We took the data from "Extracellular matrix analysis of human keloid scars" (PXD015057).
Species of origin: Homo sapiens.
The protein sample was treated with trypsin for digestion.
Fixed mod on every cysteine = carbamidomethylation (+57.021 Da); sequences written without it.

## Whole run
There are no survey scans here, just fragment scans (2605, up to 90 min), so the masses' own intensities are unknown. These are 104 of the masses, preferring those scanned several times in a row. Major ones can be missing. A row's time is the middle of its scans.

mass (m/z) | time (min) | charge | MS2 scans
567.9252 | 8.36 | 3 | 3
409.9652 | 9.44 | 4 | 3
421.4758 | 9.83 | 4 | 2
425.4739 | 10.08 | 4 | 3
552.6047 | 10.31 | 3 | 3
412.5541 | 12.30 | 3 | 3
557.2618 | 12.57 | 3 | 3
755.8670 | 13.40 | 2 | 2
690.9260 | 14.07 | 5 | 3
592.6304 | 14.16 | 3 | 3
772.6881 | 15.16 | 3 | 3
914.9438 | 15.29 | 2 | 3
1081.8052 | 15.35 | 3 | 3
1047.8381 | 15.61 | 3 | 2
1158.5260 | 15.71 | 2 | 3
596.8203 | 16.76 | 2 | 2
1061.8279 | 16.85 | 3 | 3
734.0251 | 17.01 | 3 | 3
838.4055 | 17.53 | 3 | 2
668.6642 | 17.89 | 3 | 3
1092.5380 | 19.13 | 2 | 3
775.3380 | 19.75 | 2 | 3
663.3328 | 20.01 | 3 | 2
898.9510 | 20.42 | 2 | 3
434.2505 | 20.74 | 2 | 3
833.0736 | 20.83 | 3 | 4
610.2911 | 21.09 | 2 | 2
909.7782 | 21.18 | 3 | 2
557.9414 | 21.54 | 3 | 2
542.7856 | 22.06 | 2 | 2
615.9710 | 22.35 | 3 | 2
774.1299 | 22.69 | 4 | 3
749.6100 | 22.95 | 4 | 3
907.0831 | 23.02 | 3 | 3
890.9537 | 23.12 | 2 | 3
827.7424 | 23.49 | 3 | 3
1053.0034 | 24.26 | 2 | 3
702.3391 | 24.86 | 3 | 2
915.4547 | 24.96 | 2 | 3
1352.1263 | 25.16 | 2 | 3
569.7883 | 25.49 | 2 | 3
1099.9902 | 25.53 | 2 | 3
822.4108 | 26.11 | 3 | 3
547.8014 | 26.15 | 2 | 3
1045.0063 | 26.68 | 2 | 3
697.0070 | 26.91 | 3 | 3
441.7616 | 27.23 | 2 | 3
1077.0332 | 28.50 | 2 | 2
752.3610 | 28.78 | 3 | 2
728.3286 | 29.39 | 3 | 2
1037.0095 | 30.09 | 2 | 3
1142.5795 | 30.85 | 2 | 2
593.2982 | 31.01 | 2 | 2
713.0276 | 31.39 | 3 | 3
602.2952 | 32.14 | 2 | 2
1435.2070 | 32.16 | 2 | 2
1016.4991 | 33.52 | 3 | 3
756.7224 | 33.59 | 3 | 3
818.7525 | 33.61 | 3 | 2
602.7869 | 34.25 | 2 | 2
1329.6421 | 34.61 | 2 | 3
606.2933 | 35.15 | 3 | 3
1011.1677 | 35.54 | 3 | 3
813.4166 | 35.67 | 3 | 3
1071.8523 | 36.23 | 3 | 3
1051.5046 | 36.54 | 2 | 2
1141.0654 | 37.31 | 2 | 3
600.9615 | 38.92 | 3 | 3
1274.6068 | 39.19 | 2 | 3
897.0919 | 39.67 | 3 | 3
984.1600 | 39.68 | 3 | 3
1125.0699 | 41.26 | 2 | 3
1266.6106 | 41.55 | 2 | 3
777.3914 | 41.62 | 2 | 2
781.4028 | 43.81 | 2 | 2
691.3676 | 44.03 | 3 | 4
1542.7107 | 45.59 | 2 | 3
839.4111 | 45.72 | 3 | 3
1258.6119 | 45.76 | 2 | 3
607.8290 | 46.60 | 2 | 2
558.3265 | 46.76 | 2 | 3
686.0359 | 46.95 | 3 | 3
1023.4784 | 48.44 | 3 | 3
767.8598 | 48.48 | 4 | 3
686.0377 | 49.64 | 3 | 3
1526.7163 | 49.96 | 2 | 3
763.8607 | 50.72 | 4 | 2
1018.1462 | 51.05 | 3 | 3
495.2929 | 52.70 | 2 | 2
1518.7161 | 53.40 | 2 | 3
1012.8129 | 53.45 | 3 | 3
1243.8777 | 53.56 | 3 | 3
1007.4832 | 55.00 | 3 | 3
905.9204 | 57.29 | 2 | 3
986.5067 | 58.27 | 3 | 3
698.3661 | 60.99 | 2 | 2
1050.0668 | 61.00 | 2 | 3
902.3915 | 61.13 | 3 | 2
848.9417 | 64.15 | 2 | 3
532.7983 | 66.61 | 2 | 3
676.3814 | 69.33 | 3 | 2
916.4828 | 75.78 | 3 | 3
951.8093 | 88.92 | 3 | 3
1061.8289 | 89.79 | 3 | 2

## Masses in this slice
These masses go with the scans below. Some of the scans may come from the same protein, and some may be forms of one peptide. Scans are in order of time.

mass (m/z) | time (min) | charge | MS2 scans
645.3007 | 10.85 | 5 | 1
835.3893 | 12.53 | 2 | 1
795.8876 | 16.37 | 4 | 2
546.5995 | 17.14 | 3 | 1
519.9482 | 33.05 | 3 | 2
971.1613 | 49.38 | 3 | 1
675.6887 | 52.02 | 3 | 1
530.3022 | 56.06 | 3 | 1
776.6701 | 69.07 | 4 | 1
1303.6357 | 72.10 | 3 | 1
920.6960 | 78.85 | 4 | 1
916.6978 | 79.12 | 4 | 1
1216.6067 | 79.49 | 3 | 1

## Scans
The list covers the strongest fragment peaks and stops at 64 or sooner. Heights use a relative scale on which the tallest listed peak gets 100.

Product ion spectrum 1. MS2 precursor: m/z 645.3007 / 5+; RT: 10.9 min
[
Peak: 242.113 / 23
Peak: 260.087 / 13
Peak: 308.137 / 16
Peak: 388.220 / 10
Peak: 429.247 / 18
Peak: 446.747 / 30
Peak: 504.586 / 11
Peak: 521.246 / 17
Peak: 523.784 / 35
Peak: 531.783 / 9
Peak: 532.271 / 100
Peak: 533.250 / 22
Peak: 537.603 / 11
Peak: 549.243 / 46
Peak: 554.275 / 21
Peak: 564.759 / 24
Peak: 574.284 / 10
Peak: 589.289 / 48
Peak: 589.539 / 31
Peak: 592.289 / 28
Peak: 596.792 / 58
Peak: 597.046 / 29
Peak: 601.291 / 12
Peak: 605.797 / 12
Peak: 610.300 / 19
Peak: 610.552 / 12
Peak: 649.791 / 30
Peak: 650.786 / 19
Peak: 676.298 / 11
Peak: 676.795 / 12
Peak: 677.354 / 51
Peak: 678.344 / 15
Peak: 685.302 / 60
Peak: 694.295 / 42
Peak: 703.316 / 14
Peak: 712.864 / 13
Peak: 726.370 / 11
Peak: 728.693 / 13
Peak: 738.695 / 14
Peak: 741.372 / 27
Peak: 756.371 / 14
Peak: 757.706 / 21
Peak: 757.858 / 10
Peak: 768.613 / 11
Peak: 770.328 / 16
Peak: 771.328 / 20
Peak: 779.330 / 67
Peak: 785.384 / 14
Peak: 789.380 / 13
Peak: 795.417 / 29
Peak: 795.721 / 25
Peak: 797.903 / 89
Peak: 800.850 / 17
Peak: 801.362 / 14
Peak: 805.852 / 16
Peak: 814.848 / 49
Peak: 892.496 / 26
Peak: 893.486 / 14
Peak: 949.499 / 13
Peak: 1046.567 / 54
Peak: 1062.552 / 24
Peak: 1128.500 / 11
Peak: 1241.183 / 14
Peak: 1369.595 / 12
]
Peak annotations:
| m/z | ion |
|---|---|
| 242.113 | int. P[Oxidation]GA |
| 260.087 | b3 |
| 308.137 | b7++ |
| 429.247 | y5 |
| 446.747 | y10++ |
| 523.784 | y12++ |
| 532.271 | y18+++ |
| 549.243 | int. P[Oxidation]GAP[Oxidation]GH |
| 650.786 | b14++ |
| 677.354 | y15++ |
| 685.302 | b15-H2O++ |
| 694.295 | b15++ |
| 712.864 | y16++ |
| 741.372 | y17++ |
| 770.328 | b17-H2O++ |
| 779.330 | b17++ |
| 789.380 | y18-NH3++ |
| 797.903 | y18++ |
| 805.852 | b18-H2O++ |
| 814.848 | b18++ |
| 892.496 | y10 |
| 949.499 | y11 |
| 1046.567 | y12 |
| 1128.500 | b25-H2O++ |
| 1369.595 | b15-H2O |
Top candidate: DGSP[Oxidation]GGKGDRGENGSP[Oxidation]GAP[Oxidation]GAP[Oxidation]GHPGPP[Oxidation]GPVGPAGK, probability 30%

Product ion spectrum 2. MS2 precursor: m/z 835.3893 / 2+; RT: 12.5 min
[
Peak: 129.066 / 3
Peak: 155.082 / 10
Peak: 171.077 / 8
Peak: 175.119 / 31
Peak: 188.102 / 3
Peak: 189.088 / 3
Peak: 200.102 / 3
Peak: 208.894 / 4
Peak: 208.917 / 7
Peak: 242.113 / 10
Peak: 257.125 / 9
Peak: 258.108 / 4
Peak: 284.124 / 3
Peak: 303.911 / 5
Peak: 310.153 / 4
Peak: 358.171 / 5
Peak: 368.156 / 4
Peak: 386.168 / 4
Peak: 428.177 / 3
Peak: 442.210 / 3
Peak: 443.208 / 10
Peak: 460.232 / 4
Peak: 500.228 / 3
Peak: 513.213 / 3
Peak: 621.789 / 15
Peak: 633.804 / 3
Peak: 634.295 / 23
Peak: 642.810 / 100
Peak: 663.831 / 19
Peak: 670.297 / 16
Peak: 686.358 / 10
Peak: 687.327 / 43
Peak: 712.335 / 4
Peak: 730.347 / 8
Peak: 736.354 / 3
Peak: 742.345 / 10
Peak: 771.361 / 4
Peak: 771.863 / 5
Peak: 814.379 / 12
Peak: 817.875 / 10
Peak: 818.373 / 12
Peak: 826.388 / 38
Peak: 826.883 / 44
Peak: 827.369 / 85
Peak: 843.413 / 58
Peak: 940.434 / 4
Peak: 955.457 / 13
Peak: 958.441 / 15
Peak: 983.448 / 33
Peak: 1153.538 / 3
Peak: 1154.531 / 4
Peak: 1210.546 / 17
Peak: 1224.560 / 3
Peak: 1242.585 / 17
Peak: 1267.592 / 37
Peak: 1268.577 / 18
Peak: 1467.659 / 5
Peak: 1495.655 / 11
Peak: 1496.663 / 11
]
Peak annotations:
| m/z | ion |
|---|---|
| 129.066 | b2 |
| 155.082 | int. GP |
| 171.077 | int. P[Oxidation]G |
| 175.119 | y1 |
| 200.102 | b3 |
| 257.125 | b4 |
| 258.108 | int. AGE |
| 358.171 | a5 |
| 368.156 | b5-H2O |
| 386.168 | b5 |
| 443.208 | y4-NH3 |
| 460.232 | y4 |
| 500.228 | y5-NH3 |
| 513.213 | int. P[Oxidation]GGPGM |
| 633.804 | y13-H2O++ |
| 634.295 | y13-NH3++ |
| 642.810 | y13++ |
| 670.297 | y7-NH3 |
| 687.327 | y7 |
| 712.335 | b8 |
| 771.361 | y16++ |
| 771.863 | y16++ isotope |
| 826.388 | prec-H2O++ |
| 826.883 | prec-NH3++ |
| 827.369 | b9 |
| 843.413 | y9 |
| 940.434 | y10-H2O |
| 955.457 | a11 |
| 958.441 | y10 |
| 983.448 | b11 |
| 1153.538 | b13 |
| 1154.531 | y12-NH3 |
| 1210.546 | b14 |
| 1267.592 | y13-NH3 |
| 1467.659 | a17 |
| 1495.655 | b17 |
| 1496.663 | b17 isotope |
Top candidate: GAAGEP[Oxidation]GRDGVP[Oxidation]GGPGMR, probability 75%

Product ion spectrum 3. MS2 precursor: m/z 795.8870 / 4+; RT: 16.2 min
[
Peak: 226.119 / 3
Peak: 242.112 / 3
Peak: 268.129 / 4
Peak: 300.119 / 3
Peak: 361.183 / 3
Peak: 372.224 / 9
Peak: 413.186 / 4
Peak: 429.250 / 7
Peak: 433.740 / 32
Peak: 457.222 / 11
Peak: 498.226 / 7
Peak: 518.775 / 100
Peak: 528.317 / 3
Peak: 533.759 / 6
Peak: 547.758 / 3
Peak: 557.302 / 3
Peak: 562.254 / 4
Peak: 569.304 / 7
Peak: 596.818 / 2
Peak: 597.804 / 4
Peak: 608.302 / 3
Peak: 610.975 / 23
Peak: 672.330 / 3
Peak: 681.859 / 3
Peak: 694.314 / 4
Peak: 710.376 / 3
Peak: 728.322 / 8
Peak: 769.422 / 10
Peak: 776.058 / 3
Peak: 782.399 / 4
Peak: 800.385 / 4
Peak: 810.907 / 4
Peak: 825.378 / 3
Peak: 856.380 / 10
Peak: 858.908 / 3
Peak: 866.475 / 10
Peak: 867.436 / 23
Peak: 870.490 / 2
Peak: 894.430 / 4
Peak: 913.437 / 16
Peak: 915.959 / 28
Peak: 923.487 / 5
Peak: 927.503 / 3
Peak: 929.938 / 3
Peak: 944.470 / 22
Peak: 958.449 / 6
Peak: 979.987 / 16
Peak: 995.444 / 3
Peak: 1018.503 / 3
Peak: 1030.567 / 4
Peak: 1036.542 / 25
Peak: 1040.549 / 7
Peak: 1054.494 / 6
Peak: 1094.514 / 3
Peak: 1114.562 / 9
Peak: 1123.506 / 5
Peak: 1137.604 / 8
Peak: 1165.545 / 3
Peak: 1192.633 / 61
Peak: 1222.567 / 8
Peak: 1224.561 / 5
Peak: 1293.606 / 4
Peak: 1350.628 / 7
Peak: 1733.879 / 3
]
Peak annotations:
| m/z | ion |
|---|---|
| 226.119 | int. AGP |
| 242.112 | b3 |
| 268.129 | int. GPP[Oxidation] |
| 300.119 | int. P[Oxidation]GE |
| 361.183 | y3 |
| 562.254 | b13++ |
| 569.304 | y11++ |
| 610.975 | y20+++ |
| 681.859 | y14++ |
| 710.376 | y15++ |
| 782.399 | y17++ |
| 810.907 | y18++ |
| 856.380 | b10 |
| 867.436 | y19++ |
| 870.490 | y8 |
| 915.959 | y20++ |
| 927.503 | y9 |
| 944.470 | y21++ |
| 958.449 | b23++ |
| 979.987 | y22++ |
| 1040.549 | y10 |
| 1114.562 | y25++ |
| 1123.506 | b13 |
| 1137.604 | y11 |
| 1222.567 | b14 |
| 1293.606 | b15 |
| 1350.628 | b16 |
Top candidate: GAP[Oxidation]GEKGEGGPP[Oxidation]GVAGPP[Oxidation]GGSGPAGPP[Oxidation]GPQGVKGER, probability 60%

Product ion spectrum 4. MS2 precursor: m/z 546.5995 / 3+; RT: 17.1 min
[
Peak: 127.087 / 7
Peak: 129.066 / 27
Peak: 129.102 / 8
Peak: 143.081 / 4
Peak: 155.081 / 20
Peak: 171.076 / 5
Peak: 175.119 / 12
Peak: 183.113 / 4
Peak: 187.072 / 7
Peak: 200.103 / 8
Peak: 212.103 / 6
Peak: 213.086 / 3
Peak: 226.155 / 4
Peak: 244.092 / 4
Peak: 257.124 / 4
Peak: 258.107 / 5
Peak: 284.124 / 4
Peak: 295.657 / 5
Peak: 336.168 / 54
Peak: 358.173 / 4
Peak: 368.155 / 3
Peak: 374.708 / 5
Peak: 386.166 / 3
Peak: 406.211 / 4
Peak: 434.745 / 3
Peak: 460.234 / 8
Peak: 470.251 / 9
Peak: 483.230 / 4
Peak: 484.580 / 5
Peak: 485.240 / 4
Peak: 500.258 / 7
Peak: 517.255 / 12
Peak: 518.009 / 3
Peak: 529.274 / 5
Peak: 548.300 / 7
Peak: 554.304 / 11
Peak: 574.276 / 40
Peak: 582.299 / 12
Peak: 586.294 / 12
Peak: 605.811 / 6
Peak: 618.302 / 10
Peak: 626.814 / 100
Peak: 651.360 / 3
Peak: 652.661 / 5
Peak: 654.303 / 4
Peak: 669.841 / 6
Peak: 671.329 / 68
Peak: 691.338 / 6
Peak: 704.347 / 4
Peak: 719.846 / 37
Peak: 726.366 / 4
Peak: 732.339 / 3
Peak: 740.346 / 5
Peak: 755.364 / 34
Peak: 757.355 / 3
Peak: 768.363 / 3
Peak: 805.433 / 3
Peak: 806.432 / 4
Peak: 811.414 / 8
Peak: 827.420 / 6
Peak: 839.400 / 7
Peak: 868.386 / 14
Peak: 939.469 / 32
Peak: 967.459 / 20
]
Peak annotations:
| m/z | ion |
|---|---|
| 127.087 | int. PG-CO |
| 129.066 | b2 |
| 143.081 | int. AA |
| 155.081 | int. PG |
| 175.119 | y1 |
| 187.072 | int. GE |
| 200.103 | b3 |
| 212.103 | int. PGG |
| 257.124 | b4 |
| 258.107 | int. AGE |
| 284.124 | int. GEP |
| 336.168 | y7++ |
| 358.173 | a5 |
| 368.155 | b5-H2O |
| 386.166 | b5 |
| 460.234 | y4 |
| 483.230 | int. PGRDG |
| 517.255 | y5 |
| 574.276 | y6 |
| 582.299 | int. PGRDGV |
| 618.302 | y13-NH3++ |
| 626.814 | y13++ |
| 654.303 | y7-NH3 |
| 671.329 | y7 |
| 691.338 | y14++ |
| 719.846 | y15++ |
| 732.339 | b17++ |
| 755.364 | y16++ |
| 827.420 | y9 |
| 868.386 | b10 |
| 939.469 | a11 |
| 967.459 | b11 |
Top candidate: GAAGEPGRDGVPGGPGMR, probability 99%

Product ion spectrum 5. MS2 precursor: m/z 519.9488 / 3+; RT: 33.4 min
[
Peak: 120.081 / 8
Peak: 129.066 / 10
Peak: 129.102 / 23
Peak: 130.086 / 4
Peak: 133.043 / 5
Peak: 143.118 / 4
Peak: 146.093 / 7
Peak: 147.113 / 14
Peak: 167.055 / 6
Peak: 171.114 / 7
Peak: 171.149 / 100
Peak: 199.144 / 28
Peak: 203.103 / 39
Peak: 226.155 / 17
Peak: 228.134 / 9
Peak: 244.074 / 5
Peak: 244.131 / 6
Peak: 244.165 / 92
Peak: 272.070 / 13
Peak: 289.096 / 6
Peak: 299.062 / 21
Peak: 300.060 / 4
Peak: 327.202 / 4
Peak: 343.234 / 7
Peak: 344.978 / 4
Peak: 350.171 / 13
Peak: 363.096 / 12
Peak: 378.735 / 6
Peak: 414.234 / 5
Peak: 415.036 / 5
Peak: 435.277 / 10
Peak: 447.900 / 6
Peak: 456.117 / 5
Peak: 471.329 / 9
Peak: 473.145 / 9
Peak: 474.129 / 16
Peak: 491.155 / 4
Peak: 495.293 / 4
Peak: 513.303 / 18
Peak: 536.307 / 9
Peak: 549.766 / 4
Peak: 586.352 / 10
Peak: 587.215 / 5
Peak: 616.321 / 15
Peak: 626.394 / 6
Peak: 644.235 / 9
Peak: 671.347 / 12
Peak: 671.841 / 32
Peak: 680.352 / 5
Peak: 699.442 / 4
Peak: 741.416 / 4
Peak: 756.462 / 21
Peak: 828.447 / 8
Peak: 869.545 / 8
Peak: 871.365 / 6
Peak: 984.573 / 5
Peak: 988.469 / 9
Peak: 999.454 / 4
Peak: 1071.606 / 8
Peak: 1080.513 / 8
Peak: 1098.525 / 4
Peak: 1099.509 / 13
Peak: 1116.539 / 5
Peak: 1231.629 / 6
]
Peak annotations:
| m/z | ion |
|---|---|
| 129.102 | y1-H2O |
| 130.086 | y1-NH3 |
| 133.043 | C(cam) immonium |
| 143.118 | int. LG-CO |
| 147.113 | y1 |
| 171.114 | int. LG |
| 171.149 | a2 |
| 199.144 | b2 |
| 226.155 | y2-H2O |
| 228.134 | int. VQ |
| 244.131 | int. DK |
| 244.165 | y2 |
| 289.096 | int. QC |
| 327.202 | b3 |
| 343.234 | y3 |
| 363.096 | int. CSD |
| 378.735 | y7++ |
| 414.234 | int. GLDK |
| 435.277 | y8++ |
| 471.329 | y4 |
| 491.155 | int. QCSD |
| 536.307 | y10++ |
| 586.352 | y5 |
| 616.321 | y11++ |
| 671.347 | y12-H2O++ |
| 671.841 | y12-NH3++ |
| 680.352 | y12++ |
| 699.442 | y6 |
| 756.462 | y7 |
| 869.545 | y8 |
| 984.573 | y9 |
| 1071.606 | y10 |
| 1231.629 | y11 |
Top candidate: VVQCSDLGLDKVPK, probability 99%

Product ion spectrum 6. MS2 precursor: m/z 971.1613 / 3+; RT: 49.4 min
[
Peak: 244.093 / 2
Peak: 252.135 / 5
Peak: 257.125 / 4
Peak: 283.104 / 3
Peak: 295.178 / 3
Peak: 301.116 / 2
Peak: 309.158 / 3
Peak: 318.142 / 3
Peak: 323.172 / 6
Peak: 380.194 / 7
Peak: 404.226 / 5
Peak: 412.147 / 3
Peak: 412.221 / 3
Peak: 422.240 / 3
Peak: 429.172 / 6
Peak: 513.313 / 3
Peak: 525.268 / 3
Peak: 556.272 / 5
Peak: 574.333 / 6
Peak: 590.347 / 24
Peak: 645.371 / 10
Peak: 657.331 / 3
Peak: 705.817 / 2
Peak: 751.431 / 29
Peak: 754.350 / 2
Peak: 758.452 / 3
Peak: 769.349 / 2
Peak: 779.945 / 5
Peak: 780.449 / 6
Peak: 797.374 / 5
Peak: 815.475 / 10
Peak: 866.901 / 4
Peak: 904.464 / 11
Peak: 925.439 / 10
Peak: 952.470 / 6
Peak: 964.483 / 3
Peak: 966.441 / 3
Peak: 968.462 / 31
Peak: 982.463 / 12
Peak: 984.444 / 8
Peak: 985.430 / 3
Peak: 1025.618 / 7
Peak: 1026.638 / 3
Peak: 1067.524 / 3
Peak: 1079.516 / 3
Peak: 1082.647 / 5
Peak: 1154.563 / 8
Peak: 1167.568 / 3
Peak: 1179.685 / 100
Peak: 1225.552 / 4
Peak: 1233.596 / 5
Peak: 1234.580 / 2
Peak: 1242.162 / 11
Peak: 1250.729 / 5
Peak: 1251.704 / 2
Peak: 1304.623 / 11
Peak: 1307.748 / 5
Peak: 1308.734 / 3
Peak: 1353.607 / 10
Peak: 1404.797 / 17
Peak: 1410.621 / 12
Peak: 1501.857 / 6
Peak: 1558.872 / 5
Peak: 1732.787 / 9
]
Peak annotations:
| m/z | ion |
|---|---|
| 244.093 | b3 |
| 252.135 | int. GPP |
| 257.125 | int. AGQ |
| 283.104 | b4-H2O |
| 301.116 | b4 |
| 309.158 | int. GPPG |
| 323.172 | int. PPGA |
| 380.194 | int. QGPP |
| 404.226 | y4 |
| 412.147 | b5-NH3 |
| 412.221 | int. PGEK |
| 422.240 | int. PGPLG |
| 429.172 | b5 |
| 513.313 | y11++ |
| 556.272 | int. PGEKGS |
| 574.333 | y6 |
| 590.347 | y13++ |
| 645.371 | y7 |
| 705.817 | b16++ |
| 751.431 | y17++ |
| 754.350 | b17++ |
| 758.452 | y8 |
| 779.945 | y18++ |
| 780.449 | y18++ isotope |
| 815.475 | y9 |
| 866.901 | b20++ |
| 966.441 | b11-H2O |
| 984.444 | b11 |
| 1025.618 | y11 |
| 1082.647 | y12 |
| 1179.685 | y13 |
| 1225.552 | b14 |
| 1242.162 | y28++ |
| 1250.729 | y14 |
| 1307.748 | y15 |
| 1353.607 | b15 |
| 1404.797 | y16 |
| 1410.621 | b16 |
| 1501.857 | y17 |
| 1558.872 | y18 |
| 1732.787 | b20 |
Top candidate: GDAGQPGEKGSP[Oxidation]GAQGPPGAPGPLGIAGITGAR, probability 70%

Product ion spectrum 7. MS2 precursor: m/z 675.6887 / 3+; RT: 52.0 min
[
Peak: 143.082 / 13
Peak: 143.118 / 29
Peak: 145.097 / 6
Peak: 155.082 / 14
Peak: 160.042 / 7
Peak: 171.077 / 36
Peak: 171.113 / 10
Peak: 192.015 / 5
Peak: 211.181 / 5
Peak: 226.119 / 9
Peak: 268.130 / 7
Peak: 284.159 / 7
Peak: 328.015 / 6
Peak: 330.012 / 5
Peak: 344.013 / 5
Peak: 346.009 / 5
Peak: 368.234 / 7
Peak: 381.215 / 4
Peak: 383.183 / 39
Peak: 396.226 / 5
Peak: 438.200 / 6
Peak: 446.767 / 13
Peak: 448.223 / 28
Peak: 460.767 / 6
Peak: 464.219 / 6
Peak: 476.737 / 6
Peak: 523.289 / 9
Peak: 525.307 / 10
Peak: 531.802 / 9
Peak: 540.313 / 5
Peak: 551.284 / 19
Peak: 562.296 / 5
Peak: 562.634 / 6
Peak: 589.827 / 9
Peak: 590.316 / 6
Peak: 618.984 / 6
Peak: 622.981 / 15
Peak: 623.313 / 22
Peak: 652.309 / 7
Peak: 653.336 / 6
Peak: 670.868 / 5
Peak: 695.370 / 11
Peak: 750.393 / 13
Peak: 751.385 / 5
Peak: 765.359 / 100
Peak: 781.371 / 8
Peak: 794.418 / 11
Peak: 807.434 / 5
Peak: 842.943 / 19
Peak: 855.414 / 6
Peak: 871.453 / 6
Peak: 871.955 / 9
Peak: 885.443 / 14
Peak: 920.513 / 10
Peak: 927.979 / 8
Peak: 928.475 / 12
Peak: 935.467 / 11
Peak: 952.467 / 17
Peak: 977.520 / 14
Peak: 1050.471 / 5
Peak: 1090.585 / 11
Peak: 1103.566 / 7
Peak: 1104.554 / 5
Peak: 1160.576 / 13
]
Peak annotations:
| m/z | ion |
|---|---|
| 143.118 | a2 |
| 171.113 | b2 |
| 226.119 | int. GPA |
| 284.159 | b3 |
| 383.183 | y7++ |
| 448.223 | y4 |
| 618.984 | y19+++ |
| 652.309 | y6 |
| 765.359 | y7 |
| 842.943 | y17++ |
| 871.453 | y18++ |
| 871.955 | y18++ isotope |
| 927.979 | y19++ |
| 928.475 | y19++ isotope |
| 935.467 | y9 |
| 1090.585 | b12 |
| 1103.566 | y11 |
| 1160.576 | y12 |
Top candidate: GLP[Oxidation]GP[Oxidation]P[Oxidation]GIKGPAGIP[Oxidation]GFP[Oxidation]GMK, probability 30%

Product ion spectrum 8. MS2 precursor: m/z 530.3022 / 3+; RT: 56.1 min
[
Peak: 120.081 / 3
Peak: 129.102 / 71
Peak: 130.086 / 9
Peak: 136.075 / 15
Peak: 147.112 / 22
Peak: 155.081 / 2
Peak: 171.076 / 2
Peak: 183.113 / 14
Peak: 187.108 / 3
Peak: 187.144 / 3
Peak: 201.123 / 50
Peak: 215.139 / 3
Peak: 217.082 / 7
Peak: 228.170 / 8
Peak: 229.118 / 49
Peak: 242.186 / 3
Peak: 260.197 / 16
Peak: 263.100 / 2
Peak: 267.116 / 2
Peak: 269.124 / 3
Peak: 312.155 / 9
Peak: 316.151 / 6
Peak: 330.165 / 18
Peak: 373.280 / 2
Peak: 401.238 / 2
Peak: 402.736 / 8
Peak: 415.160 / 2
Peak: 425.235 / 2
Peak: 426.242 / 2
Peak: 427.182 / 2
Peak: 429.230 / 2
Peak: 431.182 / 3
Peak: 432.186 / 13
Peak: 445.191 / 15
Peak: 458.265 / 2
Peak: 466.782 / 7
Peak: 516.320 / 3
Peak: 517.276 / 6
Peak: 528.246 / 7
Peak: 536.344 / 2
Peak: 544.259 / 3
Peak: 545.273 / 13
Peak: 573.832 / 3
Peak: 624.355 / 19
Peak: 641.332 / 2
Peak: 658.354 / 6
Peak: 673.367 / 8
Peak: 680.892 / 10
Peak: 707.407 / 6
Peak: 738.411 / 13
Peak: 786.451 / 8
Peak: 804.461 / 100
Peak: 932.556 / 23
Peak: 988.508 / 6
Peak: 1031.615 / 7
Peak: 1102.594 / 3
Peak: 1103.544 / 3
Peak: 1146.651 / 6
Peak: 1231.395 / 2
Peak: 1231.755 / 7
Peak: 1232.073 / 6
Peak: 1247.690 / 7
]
Peak annotations:
| m/z | ion |
|---|---|
| 129.102 | y1-H2O |
| 130.086 | y1-NH3 |
| 136.075 | Y immonium |
| 147.112 | y1 |
| 155.081 | int. PG |
| 187.144 | y3++ |
| 201.123 | a2 |
| 215.139 | int. IT |
| 217.082 | int. TD |
| 228.170 | int. VK |
| 229.118 | b2 |
| 242.186 | y2-H2O |
| 260.197 | y2 |
| 269.124 | int. PGN |
| 312.155 | int. DIT-H2O |
| 316.151 | int. TDV |
| 330.165 | int. DIT |
| 373.280 | y3 |
| 402.736 | y7++ |
| 425.235 | b4-H2O |
| 429.230 | int. ITDV |
| 432.186 | int. PGNY |
| 445.191 | int. DITD |
| 458.265 | y8-NH3++ |
| 466.782 | y8++ |
| 516.320 | y9++ |
| 536.344 | y4 |
| 545.273 | int. PGNYI |
| 573.832 | y10++ |
| 624.355 | y11++ |
| 658.354 | int. PGNYIL |
| 680.892 | y12++ |
| 707.407 | y6 |
| 738.411 | y13++ |
| 804.461 | y7 |
| 932.556 | y8 |
| 1031.615 | y9 |
| 1146.651 | y10 |
| 1247.690 | y11 |
Top candidate: IDITDVKPGNYILK, probability 99%

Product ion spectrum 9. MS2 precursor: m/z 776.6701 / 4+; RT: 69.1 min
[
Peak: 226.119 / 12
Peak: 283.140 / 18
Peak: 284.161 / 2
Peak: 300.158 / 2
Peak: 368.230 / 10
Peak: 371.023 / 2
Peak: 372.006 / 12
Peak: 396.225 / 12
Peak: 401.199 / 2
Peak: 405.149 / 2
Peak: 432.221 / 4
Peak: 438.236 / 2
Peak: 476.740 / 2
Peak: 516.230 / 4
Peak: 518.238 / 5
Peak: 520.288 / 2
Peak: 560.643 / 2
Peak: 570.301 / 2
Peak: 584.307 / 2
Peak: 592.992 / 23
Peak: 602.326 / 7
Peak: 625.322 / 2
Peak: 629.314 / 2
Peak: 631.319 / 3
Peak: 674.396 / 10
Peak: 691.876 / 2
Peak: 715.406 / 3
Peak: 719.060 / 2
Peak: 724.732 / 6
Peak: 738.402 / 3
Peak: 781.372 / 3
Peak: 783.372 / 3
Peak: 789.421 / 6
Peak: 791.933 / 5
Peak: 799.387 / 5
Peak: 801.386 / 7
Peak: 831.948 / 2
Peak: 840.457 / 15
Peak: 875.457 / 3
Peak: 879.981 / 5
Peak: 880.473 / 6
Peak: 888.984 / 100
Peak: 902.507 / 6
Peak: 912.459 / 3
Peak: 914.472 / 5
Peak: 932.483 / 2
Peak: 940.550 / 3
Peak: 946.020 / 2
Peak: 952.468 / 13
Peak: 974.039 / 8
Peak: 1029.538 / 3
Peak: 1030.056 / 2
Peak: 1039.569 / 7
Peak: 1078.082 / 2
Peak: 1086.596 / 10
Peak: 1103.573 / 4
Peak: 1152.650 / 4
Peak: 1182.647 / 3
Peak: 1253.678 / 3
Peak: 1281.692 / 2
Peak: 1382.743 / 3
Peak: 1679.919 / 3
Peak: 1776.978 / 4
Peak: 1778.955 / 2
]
Peak annotations:
| m/z | ion |
|---|---|
| 226.119 | int. PQ |
| 283.140 | int. PQG |
| 300.158 | b3 |
| 396.225 | int. IPQG |
| 401.199 | b4 |
| 516.230 | b5 |
| 520.288 | y9++ |
| 560.643 | y15+++ |
| 592.992 | y16+++ |
| 625.322 | int. PPSLTE |
| 629.314 | b6 |
| 674.396 | y6 |
| 691.876 | y12++ |
| 724.732 | y20+++ |
| 789.421 | y7 |
| 791.933 | y14++ |
| 799.387 | b8-H2O |
| 831.948 | y15-NH3++ |
| 840.457 | y15++ |
| 879.981 | y16-H2O++ |
| 880.473 | y16-NH3++ |
| 888.984 | y16++ |
| 902.507 | y8 |
| 912.459 | b9-H2O |
| 974.039 | y18++ |
| 1039.569 | y9 |
| 1078.082 | y20-NH3++ |
| 1086.596 | y20++ |
| 1152.650 | y10 |
| 1281.692 | y11 |
| 1382.743 | y12 |
| 1679.919 | y15 |
| 1776.978 | y16 |
Top candidate: IADTN[Deamidated]ITSIPQGLPPSLTELHLDGNKISR as its M+2 isotope, probability 90%

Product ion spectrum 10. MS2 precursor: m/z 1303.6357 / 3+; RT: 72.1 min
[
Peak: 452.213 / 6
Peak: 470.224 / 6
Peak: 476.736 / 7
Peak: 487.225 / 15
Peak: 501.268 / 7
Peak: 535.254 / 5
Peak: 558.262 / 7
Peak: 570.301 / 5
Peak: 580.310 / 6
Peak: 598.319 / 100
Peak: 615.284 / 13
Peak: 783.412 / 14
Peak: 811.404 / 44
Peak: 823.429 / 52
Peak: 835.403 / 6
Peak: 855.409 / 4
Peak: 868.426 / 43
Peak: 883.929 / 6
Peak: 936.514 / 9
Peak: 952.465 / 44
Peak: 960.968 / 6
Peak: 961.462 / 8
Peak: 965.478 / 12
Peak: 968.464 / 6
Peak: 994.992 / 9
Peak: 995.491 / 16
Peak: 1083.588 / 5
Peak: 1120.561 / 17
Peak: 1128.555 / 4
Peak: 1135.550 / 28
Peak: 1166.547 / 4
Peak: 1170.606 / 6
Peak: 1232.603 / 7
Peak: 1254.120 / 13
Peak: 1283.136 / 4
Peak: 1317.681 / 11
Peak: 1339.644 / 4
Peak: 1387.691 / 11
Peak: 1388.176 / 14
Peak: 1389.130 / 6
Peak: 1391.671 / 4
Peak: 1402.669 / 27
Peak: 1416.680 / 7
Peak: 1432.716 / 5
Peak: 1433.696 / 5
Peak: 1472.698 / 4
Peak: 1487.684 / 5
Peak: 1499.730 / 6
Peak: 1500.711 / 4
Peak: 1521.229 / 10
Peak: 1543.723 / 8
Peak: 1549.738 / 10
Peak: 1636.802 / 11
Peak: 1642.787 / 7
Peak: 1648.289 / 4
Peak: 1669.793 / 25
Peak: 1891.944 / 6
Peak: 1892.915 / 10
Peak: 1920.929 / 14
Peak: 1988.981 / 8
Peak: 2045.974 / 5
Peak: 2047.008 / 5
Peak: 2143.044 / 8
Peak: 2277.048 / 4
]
Peak annotations:
| m/z | ion |
|---|---|
| 452.213 | int. PPQE |
| 487.225 | b5 |
| 501.268 | y4 |
| 535.254 | int. PP[Oxidation]GPP[Oxidation]G |
| 558.262 | b6 |
| 580.310 | y5-H2O |
| 598.319 | y5 |
| 615.284 | b7 |
| 783.412 | a9 |
| 811.404 | b9 |
| 823.429 | y7 |
| 835.403 | b19++ |
| 868.426 | b10 |
| 883.929 | b20++ |
| 936.514 | y8 |
| 952.465 | b22-NH3++ |
| 960.968 | b22++ |
| 961.462 | b22++ isotope |
| 965.478 | b11 |
| 994.992 | y18++ |
| 995.491 | y18++ isotope |
| 1083.588 | y9 |
| 1120.561 | y21++ |
| 1128.555 | b26-NH3++ |
| 1135.550 | b13 |
| 1170.606 | y10 |
| 1232.603 | b14 |
| 1254.120 | y24++ |
| 1317.681 | y11 |
| 1387.691 | y27++ |
| 1402.669 | b16 |
| 1432.716 | y12 |
| 1472.698 | y29++ |
| 1499.730 | b17 |
| 1521.229 | y30++ |
| 1543.723 | b33++ |
| 1549.738 | y31++ |
| 1636.802 | y14 |
| 1669.793 | b19 |
| 1891.944 | y17 |
| 1892.915 | a22 |
| 1920.929 | b22 |
| 1988.981 | y18 |
| 2045.974 | y19 |
| 2143.044 | y20 |
Top candidate: GRTGDAGPVGPP[Oxidation]GPP[Oxidation]GPP[Oxidation]GPPGPPSAGFDFSFLPQPPQEK, probability 70%

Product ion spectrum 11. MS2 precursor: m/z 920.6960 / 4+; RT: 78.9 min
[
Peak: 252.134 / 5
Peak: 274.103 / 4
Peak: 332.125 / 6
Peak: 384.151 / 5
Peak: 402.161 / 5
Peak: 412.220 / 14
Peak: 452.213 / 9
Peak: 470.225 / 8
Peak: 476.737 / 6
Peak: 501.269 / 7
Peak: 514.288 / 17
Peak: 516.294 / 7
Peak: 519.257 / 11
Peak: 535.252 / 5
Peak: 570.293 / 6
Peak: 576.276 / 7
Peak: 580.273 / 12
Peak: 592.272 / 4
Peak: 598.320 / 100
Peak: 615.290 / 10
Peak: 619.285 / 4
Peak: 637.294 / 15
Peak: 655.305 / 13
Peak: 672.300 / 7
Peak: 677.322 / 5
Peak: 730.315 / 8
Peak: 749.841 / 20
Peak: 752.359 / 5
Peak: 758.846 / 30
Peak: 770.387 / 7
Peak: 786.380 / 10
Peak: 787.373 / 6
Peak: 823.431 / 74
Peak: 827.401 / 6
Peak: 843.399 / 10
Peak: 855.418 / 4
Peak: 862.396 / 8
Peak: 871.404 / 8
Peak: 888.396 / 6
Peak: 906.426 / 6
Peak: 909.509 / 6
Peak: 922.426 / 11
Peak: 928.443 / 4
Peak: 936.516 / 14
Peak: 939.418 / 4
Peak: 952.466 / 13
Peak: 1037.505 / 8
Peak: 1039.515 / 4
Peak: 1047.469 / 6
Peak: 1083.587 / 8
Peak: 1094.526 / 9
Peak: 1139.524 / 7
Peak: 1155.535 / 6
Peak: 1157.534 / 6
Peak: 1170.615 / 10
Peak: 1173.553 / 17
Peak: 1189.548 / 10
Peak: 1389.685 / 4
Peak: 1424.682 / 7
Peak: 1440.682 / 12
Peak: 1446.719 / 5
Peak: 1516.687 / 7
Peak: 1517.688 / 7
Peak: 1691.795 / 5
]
Peak annotations:
| m/z | ion |
|---|---|
| 252.134 | int. GPP |
| 274.103 | b3 |
| 384.151 | b5-H2O |
| 402.161 | b5 |
| 412.220 | y7++ |
| 452.213 | int. PPQE |
| 501.269 | y4 |
| 519.257 | int. PP[Oxidation]GPPG |
| 580.273 | b7-H2O |
| 598.320 | y5 |
| 637.294 | b8-H2O |
| 655.305 | b8 |
| 677.322 | int. PQPPQE |
| 752.359 | b9 |
| 823.431 | y7 |
| 922.426 | b11 |
| 936.516 | y8 |
| 1083.587 | y9 |
| 1155.535 | b14-H2O |
| 1170.615 | y10 |
| 1173.553 | b14 |
| 1424.682 | b17 |
| 1691.795 | b20 |
Top candidate: TGDAGPVGPP[Oxidation]GPPGPPGPP[Oxidation]GPPSAGFDFSFLPQPPQEK, probability 15%; alternatively TGDAGPVGPP[Oxidation]GPPGPP[Oxidation]GPPGPPSAGFDFSFLPQPPQEK, probability 10%; alternatively TGDAGPVGPPGPP[Oxidation]GPPGPP[Oxidation]GPPSAGFDFSFLPQPPQEK, probability 5%
Positional isomers that this scan does not fully resolve.

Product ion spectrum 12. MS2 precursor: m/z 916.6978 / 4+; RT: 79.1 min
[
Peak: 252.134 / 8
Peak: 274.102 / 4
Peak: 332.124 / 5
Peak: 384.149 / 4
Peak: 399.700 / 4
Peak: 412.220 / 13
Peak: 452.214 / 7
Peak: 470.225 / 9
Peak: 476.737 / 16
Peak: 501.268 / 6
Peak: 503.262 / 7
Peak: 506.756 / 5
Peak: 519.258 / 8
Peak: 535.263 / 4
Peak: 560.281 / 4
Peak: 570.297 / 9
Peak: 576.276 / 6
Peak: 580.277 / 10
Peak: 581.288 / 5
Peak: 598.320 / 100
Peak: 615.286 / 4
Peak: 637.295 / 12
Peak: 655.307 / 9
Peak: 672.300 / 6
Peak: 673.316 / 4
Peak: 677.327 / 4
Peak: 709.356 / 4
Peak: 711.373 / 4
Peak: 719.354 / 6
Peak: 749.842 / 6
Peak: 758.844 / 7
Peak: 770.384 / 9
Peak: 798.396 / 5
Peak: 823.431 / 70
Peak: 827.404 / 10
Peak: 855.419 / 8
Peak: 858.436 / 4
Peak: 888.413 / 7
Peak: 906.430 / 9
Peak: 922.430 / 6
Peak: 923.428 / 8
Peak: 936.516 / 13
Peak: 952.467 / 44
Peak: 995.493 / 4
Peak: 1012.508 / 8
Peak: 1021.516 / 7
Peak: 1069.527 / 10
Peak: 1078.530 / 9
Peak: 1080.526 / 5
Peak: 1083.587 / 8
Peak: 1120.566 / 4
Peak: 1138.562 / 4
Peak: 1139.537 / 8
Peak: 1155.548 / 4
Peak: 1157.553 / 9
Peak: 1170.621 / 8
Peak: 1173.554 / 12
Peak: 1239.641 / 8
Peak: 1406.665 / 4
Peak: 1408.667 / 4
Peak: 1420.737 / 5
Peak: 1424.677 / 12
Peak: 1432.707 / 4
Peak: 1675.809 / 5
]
Peak annotations:
| m/z | ion |
|---|---|
| 252.134 | int. GPP |
| 274.102 | b3 |
| 384.149 | b5-H2O |
| 412.220 | y7++ |
| 452.214 | int. PPQE |
| 501.268 | y4 |
| 503.262 | int. PPGPPG |
| 519.258 | int. PPGPP[Oxidation]G |
| 580.277 | b7-H2O |
| 581.288 | y5-NH3 |
| 598.320 | y5 |
| 637.295 | b8-H2O |
| 655.307 | b8 |
| 677.327 | int. PQPPQE |
| 709.356 | y6-NH3 |
| 823.431 | y7 |
| 888.413 | b11-H2O |
| 906.430 | b11 |
| 936.516 | y8 |
| 1083.587 | y9 |
| 1120.566 | y21++ |
| 1155.548 | b14-H2O |
| 1170.621 | y10 |
| 1173.554 | b14 |
| 1406.665 | b17-H2O |
| 1424.677 | b17 |
| 1432.707 | y12 |
| 1675.809 | b20 |
Top candidate: TGDAGPVGPPGPP[Oxidation]GPPGPPGPPSAGFDFSFLPQPPQEK, probability 20%; alternatively TGDAGPVGPP[Oxidation]GPPGPPGPPGPPSAGFDFSFLPQPPQEK, probability 5%; alternatively TGDAGPVGPPGPPGPP[Oxidation]GPPGPPSAGFDFSFLPQPPQEK, probability 5%
Positional isomers that this scan does not fully resolve.

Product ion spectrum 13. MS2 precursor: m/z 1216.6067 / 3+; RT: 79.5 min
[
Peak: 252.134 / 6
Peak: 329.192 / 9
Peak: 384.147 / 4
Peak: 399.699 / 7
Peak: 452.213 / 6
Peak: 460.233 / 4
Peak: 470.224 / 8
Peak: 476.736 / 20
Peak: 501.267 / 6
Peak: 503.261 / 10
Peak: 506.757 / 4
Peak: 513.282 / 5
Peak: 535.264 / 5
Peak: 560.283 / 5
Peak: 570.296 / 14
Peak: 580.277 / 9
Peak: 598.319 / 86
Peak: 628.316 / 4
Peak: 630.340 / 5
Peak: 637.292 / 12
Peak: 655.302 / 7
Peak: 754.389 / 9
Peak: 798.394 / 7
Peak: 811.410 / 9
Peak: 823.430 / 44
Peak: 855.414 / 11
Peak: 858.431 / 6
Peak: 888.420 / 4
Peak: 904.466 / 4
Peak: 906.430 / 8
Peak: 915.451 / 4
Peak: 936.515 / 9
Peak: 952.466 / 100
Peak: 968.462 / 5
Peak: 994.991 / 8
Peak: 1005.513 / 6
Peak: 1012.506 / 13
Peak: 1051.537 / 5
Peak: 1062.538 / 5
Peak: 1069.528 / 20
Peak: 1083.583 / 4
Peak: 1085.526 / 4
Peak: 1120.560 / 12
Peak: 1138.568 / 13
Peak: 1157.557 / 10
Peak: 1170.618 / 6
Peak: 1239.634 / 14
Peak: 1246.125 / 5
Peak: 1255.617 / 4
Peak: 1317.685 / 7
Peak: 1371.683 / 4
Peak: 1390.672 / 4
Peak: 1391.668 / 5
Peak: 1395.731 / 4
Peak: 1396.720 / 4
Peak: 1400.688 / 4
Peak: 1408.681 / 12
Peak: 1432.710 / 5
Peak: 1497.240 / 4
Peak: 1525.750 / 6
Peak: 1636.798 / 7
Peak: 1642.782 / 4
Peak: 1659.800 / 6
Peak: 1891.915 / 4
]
Peak annotations:
| m/z | ion |
|---|---|
| 252.134 | int. GPP |
| 384.147 | b5-H2O |
| 452.213 | int. PPQE |
| 501.267 | y4 |
| 503.261 | int. PPGPPG |
| 580.277 | b7-H2O |
| 598.319 | y5 |
| 637.292 | b8-H2O |
| 655.302 | b8 |
| 823.430 | y7 |
| 888.420 | b11-H2O |
| 906.430 | b11 |
| 936.515 | y8 |
| 994.991 | y18++ |
| 1083.583 | y9 |
| 1120.560 | y21++ |
| 1157.557 | b14 |
| 1170.618 | y10 |
| 1246.125 | y24++ |
| 1317.685 | y11 |
| 1371.683 | y27++ |
| 1390.672 | b17-H2O |
| 1391.668 | y28-NH3++ |
| 1408.681 | b17 |
| 1432.710 | y12 |
| 1497.240 | y30++ |
| 1525.750 | y31++ |
| 1636.798 | y14 |
| 1659.800 | b20 |
| 1891.915 | y17 |
Top candidate: TGDAGPVGPPGPPGPPGPPGPPSAGFDFSFLPQPPQEK, probability 90%

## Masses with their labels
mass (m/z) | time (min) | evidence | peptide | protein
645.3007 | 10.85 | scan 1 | DGSP[Oxidation]GGKGDRGENGSP[Oxidation]GAP[Oxidation]GAP[Oxidation]GHPGPP[Oxidation]GPVGPAGK (only a guess) | COL3A1, if the peptide is right
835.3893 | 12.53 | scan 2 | GAAGEP[Oxidation]GRDGVP[Oxidation]GGPGMR (uncertain) | COL3A1, if the peptide is right
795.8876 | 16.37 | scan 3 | GAP[Oxidation]GEKGEGGPP[Oxidation]GVAGPP[Oxidation]GGSGPAGPP[Oxidation]GPQGVKGER (uncertain) | COL3A1, if the peptide is right
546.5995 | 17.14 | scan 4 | GAAGEPGRDGVPGGPGMR | COL3A1
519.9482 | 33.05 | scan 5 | VVQCSDLGLDKVPK | DCN
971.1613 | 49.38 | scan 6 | GDAGQPGEKGSP[Oxidation]GAQGPPGAPGPLGIAGITGAR (uncertain) | COL3A1, if the peptide is right
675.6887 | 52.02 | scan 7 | GLP[Oxidation]GP[Oxidation]P[Oxidation]GIKGPAGIP[Oxidation]GFP[Oxidation]GMK (only a guess) | COL3A1, if the peptide is right
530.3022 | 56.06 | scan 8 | IDITDVKPGNYILK | LOX
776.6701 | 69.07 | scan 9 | IADTN[Deamidated]ITSIPQGLPPSLTELHLDGNKISR as its M+2 isotope | DCN
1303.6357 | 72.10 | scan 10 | GRTGDAGPVGPP[Oxidation]GPP[Oxidation]GPP[Oxidation]GPPGPPSAGFDFSFLPQPPQEK (uncertain) | COL1A1, if the peptide is right
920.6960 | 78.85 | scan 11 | TGDAGPVGPP[Oxidation]GPPGPPGPP[Oxidation]GPPSAGFDFSFLPQPPQEK (only a guess) | COL1A1, if the peptide is right
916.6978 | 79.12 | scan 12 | TGDAGPVGPPGPP[Oxidation]GPPGPPGPPSAGFDFSFLPQPPQEK (only a guess) | COL1A1, if the peptide is right
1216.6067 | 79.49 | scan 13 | TGDAGPVGPPGPPGPPGPPGPPSAGFDFSFLPQPPQEK | COL1A1

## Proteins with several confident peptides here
- Scans 5 and 9: 2 peptides of Decorin (DCN, P07585). These scans cover residues 64-77 and 207-235 of its 359 residues.